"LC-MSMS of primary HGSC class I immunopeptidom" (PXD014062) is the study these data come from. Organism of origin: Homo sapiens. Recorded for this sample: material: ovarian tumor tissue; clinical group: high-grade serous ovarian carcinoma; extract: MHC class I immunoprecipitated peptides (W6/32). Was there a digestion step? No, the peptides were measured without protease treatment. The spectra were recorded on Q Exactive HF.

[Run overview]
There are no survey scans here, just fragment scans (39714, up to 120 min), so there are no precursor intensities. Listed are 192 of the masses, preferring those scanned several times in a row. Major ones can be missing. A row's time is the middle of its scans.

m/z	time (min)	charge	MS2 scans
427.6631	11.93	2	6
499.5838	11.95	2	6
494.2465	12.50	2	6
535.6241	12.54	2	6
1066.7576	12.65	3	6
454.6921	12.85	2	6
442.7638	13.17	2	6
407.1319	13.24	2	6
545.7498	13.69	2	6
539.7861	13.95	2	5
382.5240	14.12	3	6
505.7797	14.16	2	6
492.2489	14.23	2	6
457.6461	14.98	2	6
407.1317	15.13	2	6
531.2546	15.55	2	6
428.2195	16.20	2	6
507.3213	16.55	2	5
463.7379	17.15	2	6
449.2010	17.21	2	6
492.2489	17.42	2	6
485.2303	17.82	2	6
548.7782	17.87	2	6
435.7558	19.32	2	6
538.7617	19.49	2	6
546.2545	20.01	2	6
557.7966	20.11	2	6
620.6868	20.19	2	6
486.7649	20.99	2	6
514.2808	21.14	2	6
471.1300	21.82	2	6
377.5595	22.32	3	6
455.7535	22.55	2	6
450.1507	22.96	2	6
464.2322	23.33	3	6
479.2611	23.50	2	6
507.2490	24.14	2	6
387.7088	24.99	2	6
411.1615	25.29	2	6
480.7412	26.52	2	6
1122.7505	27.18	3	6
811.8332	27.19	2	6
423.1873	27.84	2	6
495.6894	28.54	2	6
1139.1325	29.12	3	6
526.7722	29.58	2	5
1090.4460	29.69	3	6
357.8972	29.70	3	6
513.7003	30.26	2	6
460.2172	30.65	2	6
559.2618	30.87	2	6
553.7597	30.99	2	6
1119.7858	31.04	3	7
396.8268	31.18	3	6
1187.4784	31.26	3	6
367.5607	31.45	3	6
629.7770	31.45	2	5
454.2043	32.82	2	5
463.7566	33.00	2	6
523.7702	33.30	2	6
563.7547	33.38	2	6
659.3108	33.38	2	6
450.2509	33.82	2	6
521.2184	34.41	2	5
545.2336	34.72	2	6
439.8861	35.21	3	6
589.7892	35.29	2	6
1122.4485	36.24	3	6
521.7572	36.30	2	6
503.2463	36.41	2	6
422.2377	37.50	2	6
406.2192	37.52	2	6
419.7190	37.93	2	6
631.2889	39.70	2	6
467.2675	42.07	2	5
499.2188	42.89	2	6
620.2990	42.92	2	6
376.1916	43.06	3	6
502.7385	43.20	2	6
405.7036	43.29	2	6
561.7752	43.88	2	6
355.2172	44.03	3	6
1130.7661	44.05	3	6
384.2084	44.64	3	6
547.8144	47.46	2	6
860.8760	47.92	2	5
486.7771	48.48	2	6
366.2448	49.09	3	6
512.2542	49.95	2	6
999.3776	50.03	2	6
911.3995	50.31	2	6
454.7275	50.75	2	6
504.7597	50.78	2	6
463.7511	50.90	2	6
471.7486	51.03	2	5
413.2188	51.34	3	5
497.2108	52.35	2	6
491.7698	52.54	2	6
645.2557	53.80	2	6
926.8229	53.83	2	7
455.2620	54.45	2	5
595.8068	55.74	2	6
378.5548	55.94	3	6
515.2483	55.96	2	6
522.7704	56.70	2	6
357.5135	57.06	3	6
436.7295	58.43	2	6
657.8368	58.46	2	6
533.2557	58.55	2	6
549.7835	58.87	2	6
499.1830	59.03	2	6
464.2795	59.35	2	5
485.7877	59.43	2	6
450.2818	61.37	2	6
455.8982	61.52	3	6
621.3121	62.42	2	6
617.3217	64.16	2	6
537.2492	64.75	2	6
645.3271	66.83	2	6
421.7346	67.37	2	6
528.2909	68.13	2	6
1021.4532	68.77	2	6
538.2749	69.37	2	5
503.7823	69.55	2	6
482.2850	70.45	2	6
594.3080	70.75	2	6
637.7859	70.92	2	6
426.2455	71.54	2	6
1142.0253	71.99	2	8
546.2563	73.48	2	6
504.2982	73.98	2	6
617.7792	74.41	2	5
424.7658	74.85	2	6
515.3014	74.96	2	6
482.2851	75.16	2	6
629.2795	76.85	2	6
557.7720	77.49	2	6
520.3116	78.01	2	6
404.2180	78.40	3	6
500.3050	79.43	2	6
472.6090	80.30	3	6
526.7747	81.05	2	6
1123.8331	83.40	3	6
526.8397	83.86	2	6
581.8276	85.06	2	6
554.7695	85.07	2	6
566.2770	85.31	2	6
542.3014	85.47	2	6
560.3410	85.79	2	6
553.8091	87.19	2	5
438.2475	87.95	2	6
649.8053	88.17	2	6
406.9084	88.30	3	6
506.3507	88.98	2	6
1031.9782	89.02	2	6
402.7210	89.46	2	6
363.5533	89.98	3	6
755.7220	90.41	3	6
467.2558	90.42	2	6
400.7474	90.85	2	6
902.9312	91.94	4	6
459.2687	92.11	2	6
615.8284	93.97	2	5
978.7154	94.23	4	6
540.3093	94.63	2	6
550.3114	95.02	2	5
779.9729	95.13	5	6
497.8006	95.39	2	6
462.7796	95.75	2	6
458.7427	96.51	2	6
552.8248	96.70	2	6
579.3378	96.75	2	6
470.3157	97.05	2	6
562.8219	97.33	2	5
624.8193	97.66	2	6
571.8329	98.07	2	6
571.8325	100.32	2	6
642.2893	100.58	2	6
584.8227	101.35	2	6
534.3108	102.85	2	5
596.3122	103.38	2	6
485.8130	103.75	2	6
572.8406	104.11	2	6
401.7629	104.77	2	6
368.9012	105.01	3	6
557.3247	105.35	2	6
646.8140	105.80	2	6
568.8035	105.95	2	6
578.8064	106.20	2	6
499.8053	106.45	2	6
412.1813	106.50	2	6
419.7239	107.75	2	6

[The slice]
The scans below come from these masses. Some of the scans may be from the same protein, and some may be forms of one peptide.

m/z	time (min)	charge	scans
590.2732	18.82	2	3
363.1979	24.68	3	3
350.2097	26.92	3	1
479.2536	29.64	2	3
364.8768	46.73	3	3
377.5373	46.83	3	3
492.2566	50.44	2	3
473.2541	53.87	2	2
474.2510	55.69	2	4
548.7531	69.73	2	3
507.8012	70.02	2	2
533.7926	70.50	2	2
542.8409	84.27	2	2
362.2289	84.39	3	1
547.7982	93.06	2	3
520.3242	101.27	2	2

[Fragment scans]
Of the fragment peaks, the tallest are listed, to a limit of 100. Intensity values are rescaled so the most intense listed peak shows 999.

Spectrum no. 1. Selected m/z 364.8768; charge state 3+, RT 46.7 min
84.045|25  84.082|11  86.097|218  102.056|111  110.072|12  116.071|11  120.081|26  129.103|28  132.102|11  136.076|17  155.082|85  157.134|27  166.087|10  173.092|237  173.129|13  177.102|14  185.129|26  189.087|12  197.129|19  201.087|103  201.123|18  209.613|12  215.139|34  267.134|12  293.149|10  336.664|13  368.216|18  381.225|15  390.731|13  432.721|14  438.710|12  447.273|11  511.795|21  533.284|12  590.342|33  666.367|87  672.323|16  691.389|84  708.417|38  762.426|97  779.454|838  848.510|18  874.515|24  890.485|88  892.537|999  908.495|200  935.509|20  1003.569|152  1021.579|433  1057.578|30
Annotated peaks: 132.102 -> y1 +L, 708.417 -> y5, 779.454 -> y6 +A, 892.537 -> y7 +I, 1021.579 -> y8 +E, 201.087 -> b2 +AE, 590.342 -> y4-NH3, 691.389 -> y5-NH3, 762.426 -> y6-NH3, 381.225 -> y6-H2O²⁺, 1003.569 -> y8-H2O, 173.092 -> a2, 157.134 -> internal IA-CO, 185.129 -> internal IA, 84.045 -> imm. E-H2O, 86.097 -> imm. L/I, 102.056 -> imm. E, 136.076 -> imm. Y
Match: AEIATYRRL, 99%
Source protein: Keratin, type I cytoskeletal 18 (KRT18, P05783) (or a close relative)

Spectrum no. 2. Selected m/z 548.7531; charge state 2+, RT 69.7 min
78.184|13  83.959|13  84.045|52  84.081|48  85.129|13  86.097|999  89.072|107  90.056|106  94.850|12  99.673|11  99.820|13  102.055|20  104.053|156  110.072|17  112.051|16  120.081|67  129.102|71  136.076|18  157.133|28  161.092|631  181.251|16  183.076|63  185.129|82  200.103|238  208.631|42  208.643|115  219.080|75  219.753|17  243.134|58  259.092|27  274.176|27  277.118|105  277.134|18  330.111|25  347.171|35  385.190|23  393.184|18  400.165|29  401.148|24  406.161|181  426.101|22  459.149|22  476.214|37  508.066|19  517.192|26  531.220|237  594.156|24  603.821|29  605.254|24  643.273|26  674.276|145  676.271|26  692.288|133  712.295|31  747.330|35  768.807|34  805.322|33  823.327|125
Annotated peaks: 90.056 -> y1 +A, 161.092 -> y2 +A, 274.176 -> y3 +I, 200.103 -> b2 +AQ, 347.171 -> b3 +F, 476.214 -> b4 +E, 605.254 -> b5 +E, 692.288 -> b6 +S, 823.327 -> b7 +M, 183.076 -> b2-NH3, 674.276 -> b6-H2O, 805.322 -> b7-H2O, 157.133 -> internal IA-CO, 185.129 -> internal IA, 219.080 -> internal SM, 259.092 -> internal EE, 277.118 -> internal FE, 406.161 -> internal FEE, 84.045 -> imm. E-H2O, 86.097 -> imm. L/I, 102.055 -> imm. E, 104.053 -> imm. M, 120.081 -> imm. F
Match: AQFEESMIAA, 99%
Source protein: Pre-mRNA-splicing factor SYF1 (XAB2, Q9HCS7)

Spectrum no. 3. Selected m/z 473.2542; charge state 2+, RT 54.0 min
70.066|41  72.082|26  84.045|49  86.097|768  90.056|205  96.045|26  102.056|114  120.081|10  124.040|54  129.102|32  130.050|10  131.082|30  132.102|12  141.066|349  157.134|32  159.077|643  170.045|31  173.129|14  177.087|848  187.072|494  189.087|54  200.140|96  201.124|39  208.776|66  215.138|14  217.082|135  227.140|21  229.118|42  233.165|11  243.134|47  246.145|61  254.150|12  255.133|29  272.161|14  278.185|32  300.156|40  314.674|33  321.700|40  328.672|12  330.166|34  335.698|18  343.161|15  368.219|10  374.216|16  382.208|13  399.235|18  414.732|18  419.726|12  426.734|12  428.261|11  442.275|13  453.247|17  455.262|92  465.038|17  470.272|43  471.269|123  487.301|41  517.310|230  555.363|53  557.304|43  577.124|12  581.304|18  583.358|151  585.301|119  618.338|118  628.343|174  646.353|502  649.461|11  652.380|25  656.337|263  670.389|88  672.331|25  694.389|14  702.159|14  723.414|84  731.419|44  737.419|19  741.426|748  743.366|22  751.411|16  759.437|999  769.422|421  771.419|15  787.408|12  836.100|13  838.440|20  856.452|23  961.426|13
Annotated peaks: 90.056 -> y1 +A, 177.087 -> y2 +S, 517.310 -> y5 +RAL, 646.353 -> y6 +E, 759.437 -> y7 +L, 187.072 -> b2 +GE, 300.156 -> b3 +L, 585.301 -> b5 +ER, 656.337 -> b6 +A, 328.672 -> b6²⁺, 769.422 -> b7 +L, 856.452 -> b8 +S, 628.343 -> y6-H2O, 314.674 -> y6-H2O²⁺, 741.426 -> y7-H2O, 751.411 -> b7-H2O, 838.440 -> b8-H2O, 419.726 -> b8-H2O²⁺, 159.077 -> a2, 272.161 -> a3, 557.304 -> a5, 173.129 -> internal LS-CO, 201.124 -> internal LS, 215.138 -> internal EL-CO, 243.134 -> internal EL, 399.235 -> internal LER, 428.261 -> internal RALS, 470.272 -> internal LERA, 84.045 -> imm. E-H2O, 86.097 -> imm. L/I, 102.056 -> imm. E
Match: GELERALSA, 99%
Source protein: Golgin subfamily A member 8S (GOLGA8S, H3BPF8) (or a close relative)

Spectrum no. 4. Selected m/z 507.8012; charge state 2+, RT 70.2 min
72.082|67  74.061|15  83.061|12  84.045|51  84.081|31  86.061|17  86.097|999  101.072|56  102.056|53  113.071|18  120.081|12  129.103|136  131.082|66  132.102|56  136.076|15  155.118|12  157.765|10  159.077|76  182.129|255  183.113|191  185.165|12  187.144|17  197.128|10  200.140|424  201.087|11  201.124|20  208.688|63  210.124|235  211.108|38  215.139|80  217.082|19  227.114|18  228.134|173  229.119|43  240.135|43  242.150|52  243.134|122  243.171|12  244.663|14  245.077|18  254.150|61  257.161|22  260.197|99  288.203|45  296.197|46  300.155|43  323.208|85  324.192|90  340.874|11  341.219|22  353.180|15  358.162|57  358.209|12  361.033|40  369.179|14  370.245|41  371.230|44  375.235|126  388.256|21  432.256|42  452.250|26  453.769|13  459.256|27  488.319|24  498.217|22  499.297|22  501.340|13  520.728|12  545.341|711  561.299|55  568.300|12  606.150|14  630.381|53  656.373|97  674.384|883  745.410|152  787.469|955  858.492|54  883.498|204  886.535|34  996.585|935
Annotated peaks: 132.102 -> y1 +L, 288.203 -> y2 +R, 375.235 -> y3 +S, 488.319 -> y4 +I, 244.663 -> y4²⁺, 545.341 -> y5 +G, 674.384 -> y6 +E, 787.469 -> y7 +I, 886.535 -> y8 +V, 228.134 -> b2 +QV, 341.219 -> b3 +I, 883.498 -> b8, 358.209 -> y3-NH3, 656.373 -> y6-H2O, 210.124 -> b2-H2O, 211.108 -> b2-NH3, 323.208 -> b3-H2O, 324.192 -> b3-NH3, 452.250 -> b4-H2O, 101.072 -> a1, 200.140 -> a2, 183.113 -> internal IS-H2O, 201.124 -> internal IS, 215.139 -> internal IE-CO, 243.134 -> internal IE, 300.155 -> internal IEG, 72.082 -> imm. V, 84.045 -> imm. E-H2O, 86.097 -> imm. L/I, 102.056 -> imm. E
Match: QVIEGISRL, 99%
Source protein: Phosphofurin acidic cluster sorting protein 1 (PACS1, Q6VY07)

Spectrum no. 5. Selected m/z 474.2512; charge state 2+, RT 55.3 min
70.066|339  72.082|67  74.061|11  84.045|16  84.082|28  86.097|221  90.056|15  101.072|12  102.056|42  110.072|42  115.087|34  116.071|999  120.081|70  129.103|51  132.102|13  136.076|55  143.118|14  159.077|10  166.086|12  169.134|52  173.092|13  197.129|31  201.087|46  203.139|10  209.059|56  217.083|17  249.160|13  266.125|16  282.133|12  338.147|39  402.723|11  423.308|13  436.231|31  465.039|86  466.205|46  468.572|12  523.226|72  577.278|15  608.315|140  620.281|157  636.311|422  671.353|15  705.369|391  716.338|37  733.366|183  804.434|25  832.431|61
Annotated peaks: 116.071 -> y1 +P, 201.087 -> b2 +AE, 338.147 -> b3 +H, 466.205 -> b4 +Q, 523.226 -> b5 +G, 636.311 -> b6 +L, 733.366 -> b7 +P, 832.431 -> b8 +V, 197.129 -> y2-H2O, 716.338 -> b7-NH3, 173.092 -> a2, 608.315 -> a6, 705.369 -> a7, 804.434 -> a8, 266.125 -> internal HQ, 436.231 -> internal HQGL, 70.066 -> imm. P, 72.082 -> imm. V, 84.045 -> imm. E-H2O, 86.097 -> imm. L/I, 101.072 -> imm. Q, 102.056 -> imm. E, 110.072 -> imm. H
Match: AEHQGLPVP, 99%
Source protein: Centrosomal protein of 170 kDa protein B (CEP170B, Q9Y4F5)

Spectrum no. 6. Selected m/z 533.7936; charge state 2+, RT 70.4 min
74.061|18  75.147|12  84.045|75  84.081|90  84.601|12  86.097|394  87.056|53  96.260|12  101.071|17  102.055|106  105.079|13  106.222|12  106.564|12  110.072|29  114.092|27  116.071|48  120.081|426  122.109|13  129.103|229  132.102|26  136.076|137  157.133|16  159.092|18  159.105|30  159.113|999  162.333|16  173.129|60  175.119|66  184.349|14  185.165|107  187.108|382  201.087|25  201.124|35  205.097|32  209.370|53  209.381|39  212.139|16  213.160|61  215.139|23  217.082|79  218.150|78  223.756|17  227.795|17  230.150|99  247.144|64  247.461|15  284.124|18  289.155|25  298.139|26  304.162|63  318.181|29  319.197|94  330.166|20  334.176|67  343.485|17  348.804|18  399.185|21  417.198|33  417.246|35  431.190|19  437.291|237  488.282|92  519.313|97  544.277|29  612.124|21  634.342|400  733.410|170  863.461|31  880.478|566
Annotated peaks: 218.150 -> y2 +KA, 319.197 -> y3 +T, 519.313 -> y5 +SL, 634.342 -> y6 +D, 733.410 -> y7 +V, 880.478 -> y8 +F, 187.108 -> b2 +SV, 334.176 -> b3 +F, 201.124 -> y2-NH3, 159.113 -> a2, 212.139 -> internal TK-H2O, 215.139 -> internal LT, 230.150 -> internal TK, 247.144 -> internal VF, 417.198 -> internal DSLT, 74.061 -> imm. T, 84.081 -> imm. K-NH3, 86.097 -> imm. L/I, 120.081 -> imm. F
Match: SVFVDSLTKA, 99%
Source protein: Filamin-A (FLNA, P21333)

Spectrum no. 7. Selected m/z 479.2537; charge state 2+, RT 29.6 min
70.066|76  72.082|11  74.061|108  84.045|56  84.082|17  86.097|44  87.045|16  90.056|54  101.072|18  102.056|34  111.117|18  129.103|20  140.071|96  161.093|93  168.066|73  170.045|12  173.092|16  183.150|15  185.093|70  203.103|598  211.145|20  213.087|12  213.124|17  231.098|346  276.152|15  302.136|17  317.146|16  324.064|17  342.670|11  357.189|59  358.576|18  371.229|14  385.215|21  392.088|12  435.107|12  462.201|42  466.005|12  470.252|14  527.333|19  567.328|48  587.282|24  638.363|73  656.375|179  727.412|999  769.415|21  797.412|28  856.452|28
Annotated peaks: 90.056 -> y1 +A, 161.093 -> y2 +A, 371.229 -> y4 +PL, 527.333 -> y5 +R, 656.375 -> y6 +E, 727.412 -> y7 +A, 856.452 -> y8 +E, 231.098 -> b2 +TE, 302.136 -> b3 +A, 587.282 -> b5 +ER, 342.670 -> b6²⁺ +P, 797.412 -> b7 +L, 638.363 -> y6-H2O, 213.087 -> b2-H2O, 74.061 -> a1, 203.103 -> a2, 470.252 -> p-H2O²⁺, 183.150 -> internal PL-CO, 211.145 -> internal PL, 357.189 -> internal AER, 70.066 -> imm. P, 84.045 -> imm. E-H2O, 86.097 -> imm. L/I, 102.056 -> imm. E
Match: TEAERPLAA, 99%
Source protein: Transmembrane protein 80 (TMEM80, Q96HE8)

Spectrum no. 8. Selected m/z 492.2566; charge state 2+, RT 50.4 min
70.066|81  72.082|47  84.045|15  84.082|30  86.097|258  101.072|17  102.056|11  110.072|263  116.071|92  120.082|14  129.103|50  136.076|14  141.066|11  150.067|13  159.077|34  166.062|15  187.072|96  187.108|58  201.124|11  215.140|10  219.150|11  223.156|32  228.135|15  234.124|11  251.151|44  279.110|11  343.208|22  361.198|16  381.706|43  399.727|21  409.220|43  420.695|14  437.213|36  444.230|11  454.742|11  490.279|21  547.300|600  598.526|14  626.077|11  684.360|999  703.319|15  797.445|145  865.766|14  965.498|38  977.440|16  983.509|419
Annotated peaks: 116.071 -> y1 +P, 187.108 -> y2 +A, 343.208 -> y3 +R, 490.279 -> y4 +F, 547.300 -> y5 +G, 684.360 -> y6 +H, 797.445 -> y7 +L, 187.072 -> b2 +GE, 437.213 -> b4 +LH, 454.742 -> y8-H2O²⁺, 159.077 -> a2, 409.220 -> a4, 983.509 -> p, 223.156 -> internal LH-CO, 251.151 -> internal LH, 361.198 -> internal GFR, 70.066 -> imm. P, 84.045 -> imm. E-H2O, 86.097 -> imm. L/I, 102.056 -> imm. E, 110.072 -> imm. H, 120.082 -> imm. F
Match: GELHGFRAP, 99%
Source protein: Centrosomal protein of 170 kDa protein B (CEP170B, Q9Y4F5)

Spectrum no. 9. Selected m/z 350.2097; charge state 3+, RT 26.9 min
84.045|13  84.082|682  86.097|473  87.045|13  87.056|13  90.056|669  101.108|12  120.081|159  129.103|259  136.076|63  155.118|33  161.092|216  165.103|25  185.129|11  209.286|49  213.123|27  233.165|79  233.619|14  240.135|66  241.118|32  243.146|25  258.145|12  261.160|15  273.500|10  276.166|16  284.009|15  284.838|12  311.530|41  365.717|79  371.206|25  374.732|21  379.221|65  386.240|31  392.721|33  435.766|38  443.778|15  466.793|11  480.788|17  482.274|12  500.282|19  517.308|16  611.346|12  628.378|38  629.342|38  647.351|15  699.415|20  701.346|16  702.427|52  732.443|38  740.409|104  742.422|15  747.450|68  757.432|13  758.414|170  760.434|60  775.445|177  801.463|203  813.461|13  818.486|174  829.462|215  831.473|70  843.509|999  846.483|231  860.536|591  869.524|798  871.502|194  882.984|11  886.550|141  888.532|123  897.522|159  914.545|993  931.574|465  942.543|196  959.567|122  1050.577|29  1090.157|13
Annotated peaks: 90.056 -> y1 +A, 161.092 -> y2 +A, 258.145 -> b2 +KE, 386.240 -> b3 +K, 500.282 -> b4 +N, 628.378 -> b5 +K, 775.445 -> b6 +F, 888.532 -> b7 +I, 959.567 -> b8 +A, 240.135 -> b2-H2O, 241.118 -> b2-NH3, 482.274 -> b4-H2O, 611.346 -> b5-NH3, 757.432 -> b6-H2O, 758.414 -> b6-NH3, 379.221 -> b6-H2O²⁺, 871.502 -> b7-NH3, 435.766 -> b7-H2O²⁺, 942.543 -> b8-NH3, 101.108 -> a1, 747.450 -> a6, 860.536 -> a7, 931.574 -> a8, 84.045 -> imm. E-H2O, 84.082 -> imm. K-NH3, 86.097 -> imm. L/I, 87.056 -> imm. N, 120.081 -> imm. F
Match: KEKNKFIAA, 99%
Source protein: Receptor-type tyrosine-protein phosphatase epsilon (PTPRE, P23469)

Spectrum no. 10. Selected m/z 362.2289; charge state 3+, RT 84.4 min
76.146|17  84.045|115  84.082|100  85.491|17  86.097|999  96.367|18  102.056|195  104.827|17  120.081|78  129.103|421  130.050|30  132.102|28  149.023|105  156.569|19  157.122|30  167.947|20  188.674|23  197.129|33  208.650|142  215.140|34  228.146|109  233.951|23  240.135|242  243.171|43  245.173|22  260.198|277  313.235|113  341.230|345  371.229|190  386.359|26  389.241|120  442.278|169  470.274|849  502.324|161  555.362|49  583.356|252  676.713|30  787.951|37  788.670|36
Annotated peaks: 132.102 -> y1 +L, 260.198 -> y2 +K, 389.241 -> y3 +E, 502.324 -> y4 +L, 228.146 -> b2 +RA, 341.230 -> b3 +I, 470.274 -> b4 +E, 583.356 -> b5 +L, 243.171 -> y2-NH3, 371.229 -> y3-H2O, 313.235 -> a3, 442.278 -> a4, 555.362 -> a5, 84.045 -> imm. E-H2O, 84.082 -> imm. K-NH3, 86.097 -> imm. L/I, 102.056 -> imm. E
Match: RAIELLEKL, 99%
Source protein: Protein lin-7 homolog A (LIN7A, O14910) (or a close relative)

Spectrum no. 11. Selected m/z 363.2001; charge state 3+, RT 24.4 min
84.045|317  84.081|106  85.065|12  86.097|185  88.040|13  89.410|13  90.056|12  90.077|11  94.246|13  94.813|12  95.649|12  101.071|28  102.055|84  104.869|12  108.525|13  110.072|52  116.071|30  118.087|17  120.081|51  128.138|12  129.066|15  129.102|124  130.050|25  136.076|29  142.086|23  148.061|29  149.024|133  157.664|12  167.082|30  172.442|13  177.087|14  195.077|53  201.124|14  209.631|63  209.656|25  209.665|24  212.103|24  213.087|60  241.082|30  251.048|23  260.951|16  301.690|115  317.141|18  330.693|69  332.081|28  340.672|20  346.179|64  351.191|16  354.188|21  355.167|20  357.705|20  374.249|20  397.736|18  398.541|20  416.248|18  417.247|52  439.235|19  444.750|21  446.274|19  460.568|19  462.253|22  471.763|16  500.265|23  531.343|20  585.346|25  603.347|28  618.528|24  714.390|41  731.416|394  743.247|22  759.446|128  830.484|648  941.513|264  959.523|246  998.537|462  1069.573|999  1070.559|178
Annotated peaks: 90.056 -> y1 +A, 177.087 -> y2 +S, 446.274 -> y4 +LR, 301.690 -> y5²⁺ +R, 731.416 -> y6 +E, 830.484 -> y7 +V, 959.523 -> y8 +E, 998.537 -> b8, 585.346 -> y5-NH3, 714.390 -> y6-NH3, 941.513 -> y8-H2O, 241.082 -> b2-NH3, 101.071 -> a1, 84.045 -> imm. E-H2O, 86.097 -> imm. L/I, 102.055 -> imm. E
Match: QEVERLRSA, 99%
Source protein: Rootletin (CROCC, Q5TZA2)

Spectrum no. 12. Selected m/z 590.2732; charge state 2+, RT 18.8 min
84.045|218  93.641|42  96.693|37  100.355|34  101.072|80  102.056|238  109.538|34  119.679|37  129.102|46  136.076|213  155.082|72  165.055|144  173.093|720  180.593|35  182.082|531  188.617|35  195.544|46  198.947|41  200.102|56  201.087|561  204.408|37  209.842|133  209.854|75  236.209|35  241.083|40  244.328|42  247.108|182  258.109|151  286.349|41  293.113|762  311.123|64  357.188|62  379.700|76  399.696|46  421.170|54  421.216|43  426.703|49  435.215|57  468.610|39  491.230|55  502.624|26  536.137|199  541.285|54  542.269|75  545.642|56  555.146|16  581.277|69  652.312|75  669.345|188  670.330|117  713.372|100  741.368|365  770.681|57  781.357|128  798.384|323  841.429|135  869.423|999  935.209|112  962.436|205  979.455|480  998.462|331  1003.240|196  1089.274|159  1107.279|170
Annotated peaks: 182.082 -> y1 +Y, 311.123 -> y2 +E, 979.455 -> y8, 201.087 -> b2 +AE, 258.109 -> b3 +G, 542.269 -> b5 +QR, 670.330 -> b6 +Q, 741.368 -> b7 +A, 869.423 -> b8 +Q, 435.215 -> b8²⁺, 998.462 -> b9 +E, 293.113 -> y2-H2O, 421.170 -> y3-H2O, 962.436 -> y8-NH3, 652.312 -> b6-H2O, 426.703 -> b8-NH3²⁺, 173.093 -> a2, 713.372 -> a7, 841.429 -> a8, 200.102 -> internal QA, 84.045 -> imm. E-H2O, 101.072 -> imm. Q, 102.056 -> imm. E, 136.076 -> imm. Y
Match: AEGQRQAQEY, 99%
Source protein: Keratin, type I cytoskeletal 18 (KRT18, P05783) (or a close relative)

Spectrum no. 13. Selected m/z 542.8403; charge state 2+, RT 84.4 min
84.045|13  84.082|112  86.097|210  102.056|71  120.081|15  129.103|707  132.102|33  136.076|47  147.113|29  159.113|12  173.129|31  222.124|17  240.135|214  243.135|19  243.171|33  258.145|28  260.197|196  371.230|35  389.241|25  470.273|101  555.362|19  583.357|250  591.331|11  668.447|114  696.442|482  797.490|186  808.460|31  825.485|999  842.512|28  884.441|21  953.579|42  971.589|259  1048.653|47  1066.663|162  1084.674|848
The same neutral mass as scan 10, at another charge and at about the same time. Shared peaks include that scan's b4, b5, y1, y2 and y3.
Annotated peaks: 132.102 -> y1 +L, 260.197 -> y2 +K, 389.241 -> y3 +E, 470.273 -> b4, 583.357 -> b5 +L, 696.442 -> b6 +L, 825.485 -> b7 +E, 953.579 -> b8 +K, 243.171 -> y2-NH3, 371.230 -> y3-H2O, 808.460 -> b7-NH3, 555.362 -> a5, 668.447 -> a6, 797.490 -> a7, 1084.674 -> p, 240.135 -> internal EK-H2O, 243.135 -> internal IE, 258.145 -> internal EK, 84.045 -> imm. E-H2O, 84.082 -> imm. K-NH3, 86.097 -> imm. L/I, 102.056 -> imm. E
Match: RAIELLEKL, 65% / LARLELELK, 35%
The evidence is split between these peptides.
Source protein: Protein lin-7 homolog A (LIN7A, O14910) (or a close relative), if the peptide is right

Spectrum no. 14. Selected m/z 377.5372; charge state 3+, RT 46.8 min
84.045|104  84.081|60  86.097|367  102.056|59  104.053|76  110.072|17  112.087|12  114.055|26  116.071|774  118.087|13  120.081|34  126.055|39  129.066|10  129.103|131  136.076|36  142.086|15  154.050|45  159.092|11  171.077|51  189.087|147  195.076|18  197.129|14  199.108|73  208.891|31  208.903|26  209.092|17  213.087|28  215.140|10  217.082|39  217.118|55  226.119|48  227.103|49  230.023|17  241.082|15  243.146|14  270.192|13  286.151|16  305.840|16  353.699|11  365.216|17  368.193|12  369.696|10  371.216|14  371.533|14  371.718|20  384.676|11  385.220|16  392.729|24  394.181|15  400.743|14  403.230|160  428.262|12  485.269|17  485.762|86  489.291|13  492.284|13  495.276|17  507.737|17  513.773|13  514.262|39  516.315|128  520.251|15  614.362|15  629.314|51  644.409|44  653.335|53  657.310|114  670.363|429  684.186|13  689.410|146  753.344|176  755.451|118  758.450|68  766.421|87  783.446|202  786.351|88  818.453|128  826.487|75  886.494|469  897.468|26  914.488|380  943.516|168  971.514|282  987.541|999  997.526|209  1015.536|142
Annotated peaks: 116.071 -> y1 +P, 217.118 -> y2 +T, 286.151 -> b2 +RE, 385.220 -> b3 +V, 514.262 -> b4 +E, 670.363 -> b5 +R, 783.446 -> b6 +L, 914.488 -> b7 +M, 1015.536 -> b8 +T, 199.108 -> y2-H2O, 368.193 -> b3-NH3, 653.335 -> b5-NH3, 766.421 -> b6-NH3, 897.468 -> b7-NH3, 997.526 -> b8-H2O, 755.451 -> a6, 886.494 -> a7, 987.541 -> a8, 371.533 -> p-H2O³⁺, 84.045 -> imm. E-H2O, 86.097 -> imm. L/I, 102.056 -> imm. E, 104.053 -> imm. M, 112.087 -> imm. R-NH3
Match: REVERLMTP, 99%
Source protein: Fatty-acid amide hydrolase 1 (FAAH, O00519)

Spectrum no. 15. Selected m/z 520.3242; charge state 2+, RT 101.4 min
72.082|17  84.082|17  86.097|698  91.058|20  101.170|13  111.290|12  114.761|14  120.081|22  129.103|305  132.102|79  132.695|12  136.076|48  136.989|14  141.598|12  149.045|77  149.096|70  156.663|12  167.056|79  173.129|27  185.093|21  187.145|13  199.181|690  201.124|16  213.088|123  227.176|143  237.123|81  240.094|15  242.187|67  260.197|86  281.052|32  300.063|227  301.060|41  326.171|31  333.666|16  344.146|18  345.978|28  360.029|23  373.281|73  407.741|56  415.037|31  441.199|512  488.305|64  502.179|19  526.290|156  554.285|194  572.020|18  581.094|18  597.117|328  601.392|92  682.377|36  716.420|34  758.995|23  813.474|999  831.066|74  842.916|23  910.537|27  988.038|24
Annotated peaks: 132.102 -> y1 +L, 260.197 -> y2 +K, 373.281 -> y3 +L, 488.305 -> y4 +D, 601.392 -> y5 +I, 716.420 -> y6 +D, 813.474 -> y7 +P, 227.176 -> b2 +LI, 242.187 -> y2-H2O, 199.181 -> a2, 185.093 -> internal PD-CO, 213.088 -> internal PD, 326.171 -> internal IPD, 344.146 -> internal DID, 441.199 -> internal PDID, 554.285 -> internal PDIDL, 682.377 -> internal PDIDLK, 84.082 -> imm. K-NH3, 86.097 -> imm. L/I
Match: LIPDIDLKL, 99%
Source protein: SWI/SNF complex subunit SMARCC1 (SMARCC1, Q92922)

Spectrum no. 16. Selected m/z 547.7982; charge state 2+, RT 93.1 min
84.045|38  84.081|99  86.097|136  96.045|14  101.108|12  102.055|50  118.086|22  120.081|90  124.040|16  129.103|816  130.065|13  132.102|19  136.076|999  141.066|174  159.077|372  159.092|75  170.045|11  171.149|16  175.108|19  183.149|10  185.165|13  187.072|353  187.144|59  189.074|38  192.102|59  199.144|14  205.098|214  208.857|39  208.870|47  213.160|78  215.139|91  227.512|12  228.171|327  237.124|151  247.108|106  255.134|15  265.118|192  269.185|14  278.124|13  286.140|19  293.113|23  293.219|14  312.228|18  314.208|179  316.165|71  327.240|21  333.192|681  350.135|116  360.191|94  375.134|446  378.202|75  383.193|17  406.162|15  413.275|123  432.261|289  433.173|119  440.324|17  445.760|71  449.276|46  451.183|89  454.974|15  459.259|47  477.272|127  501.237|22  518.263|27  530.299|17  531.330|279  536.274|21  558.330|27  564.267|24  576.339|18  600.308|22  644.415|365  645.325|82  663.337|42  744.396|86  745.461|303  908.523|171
Annotated peaks: 205.098 -> y1 +W, 333.192 -> y2 +K, 432.261 -> y3 +V, 531.330 -> y4 +V, 644.415 -> y5 +L, 745.461 -> y6 +T, 908.523 -> y7 +Y, 187.072 -> b2 +GE, 350.135 -> b3 +Y, 451.183 -> b4 +T, 564.267 -> b5 +L, 663.337 -> b6 +V, 316.165 -> y2-NH3, 433.173 -> b4-H2O, 645.325 -> b6-H2O, 744.396 -> b7-H2O, 159.077 -> a2, 536.274 -> a5, 171.149 -> internal VV-CO, 185.165 -> internal LV-CO, 187.144 -> internal TL-CO, 199.144 -> internal VV, 213.160 -> internal LV, 215.139 -> internal TL, 228.171 -> internal VK, 237.124 -> internal YT-CO, 247.108 -> internal YT-H2O, 265.118 -> internal YT, 293.113 -> internal EY, 312.228 -> internal LVV, 314.208 -> internal TLV, 327.240 -> internal VVK, 360.191 -> internal YTL-H2O, 378.202 -> internal YTL, 413.275 -> internal TLVV, 440.324 -> internal LVVK, 477.272 -> internal YTLV, 84.045 -> imm. E-H2O, 84.081 -> imm. K-NH3, 86.097 -> imm. L/I, 101.108 -> imm. K, 102.055 -> imm. E, 136.076 -> imm. Y, 159.092 -> imm. W
Match: GEYTLVVKW, 99%
Source protein: Filamin-A (FLNA, P21333)

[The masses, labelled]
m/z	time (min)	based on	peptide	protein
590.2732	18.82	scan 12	AEGQRQAQEY	KRT18 (or a close relative)
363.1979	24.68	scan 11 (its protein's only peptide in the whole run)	QEVERLRSA	CROCC (rests on one peptide)
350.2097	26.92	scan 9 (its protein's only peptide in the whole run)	KEKNKFIAA	PTPRE (rests on one peptide)
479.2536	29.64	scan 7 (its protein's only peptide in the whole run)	TEAERPLAA	TMEM80 (rests on one peptide)
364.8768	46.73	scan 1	AEIATYRRL	KRT18 (or a close relative)
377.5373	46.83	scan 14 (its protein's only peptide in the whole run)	REVERLMTP	FAAH (rests on one peptide)
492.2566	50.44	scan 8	GELHGFRAP	CEP170B
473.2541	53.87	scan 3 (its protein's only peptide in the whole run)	GELERALSA	GOLGA8S (or a close relative) (rests on one peptide)
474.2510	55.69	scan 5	AEHQGLPVP	CEP170B
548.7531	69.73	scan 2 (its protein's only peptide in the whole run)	AQFEESMIAA	XAB2 (rests on one peptide)
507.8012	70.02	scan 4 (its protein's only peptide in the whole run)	QVIEGISRL	PACS1 (rests on one peptide)
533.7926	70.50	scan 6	SVFVDSLTKA	FLNA
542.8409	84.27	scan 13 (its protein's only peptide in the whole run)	RAIELLEKL (uncertain)	LIN7A (or a close relative), if the peptide is right (rests on one peptide)
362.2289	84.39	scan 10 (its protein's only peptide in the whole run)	RAIELLEKL	LIN7A (or a close relative) (rests on one peptide)
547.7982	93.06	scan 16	GEYTLVVKW	FLNA
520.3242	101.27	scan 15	LIPDIDLKL	SMARCC1

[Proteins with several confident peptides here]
- Scans 1 and 12: 2 peptides of Keratin, type I cytoskeletal 18 (KRT18, P05783). These scans cover residues 354-363 and 375-383 of its 430 residues.
- Scans 5 and 8: 2 peptides of Centrosomal protein of 170 kDa protein B (CEP170B, Q9Y4F5). These scans cover residues 203-211 and 645-653 of its 1589 residues.
- Scans 6 and 16: 2 peptides of Filamin-A (FLNA, P21333). These scans cover residues 2532-2541 and 2624-2632 of its 2647 residues.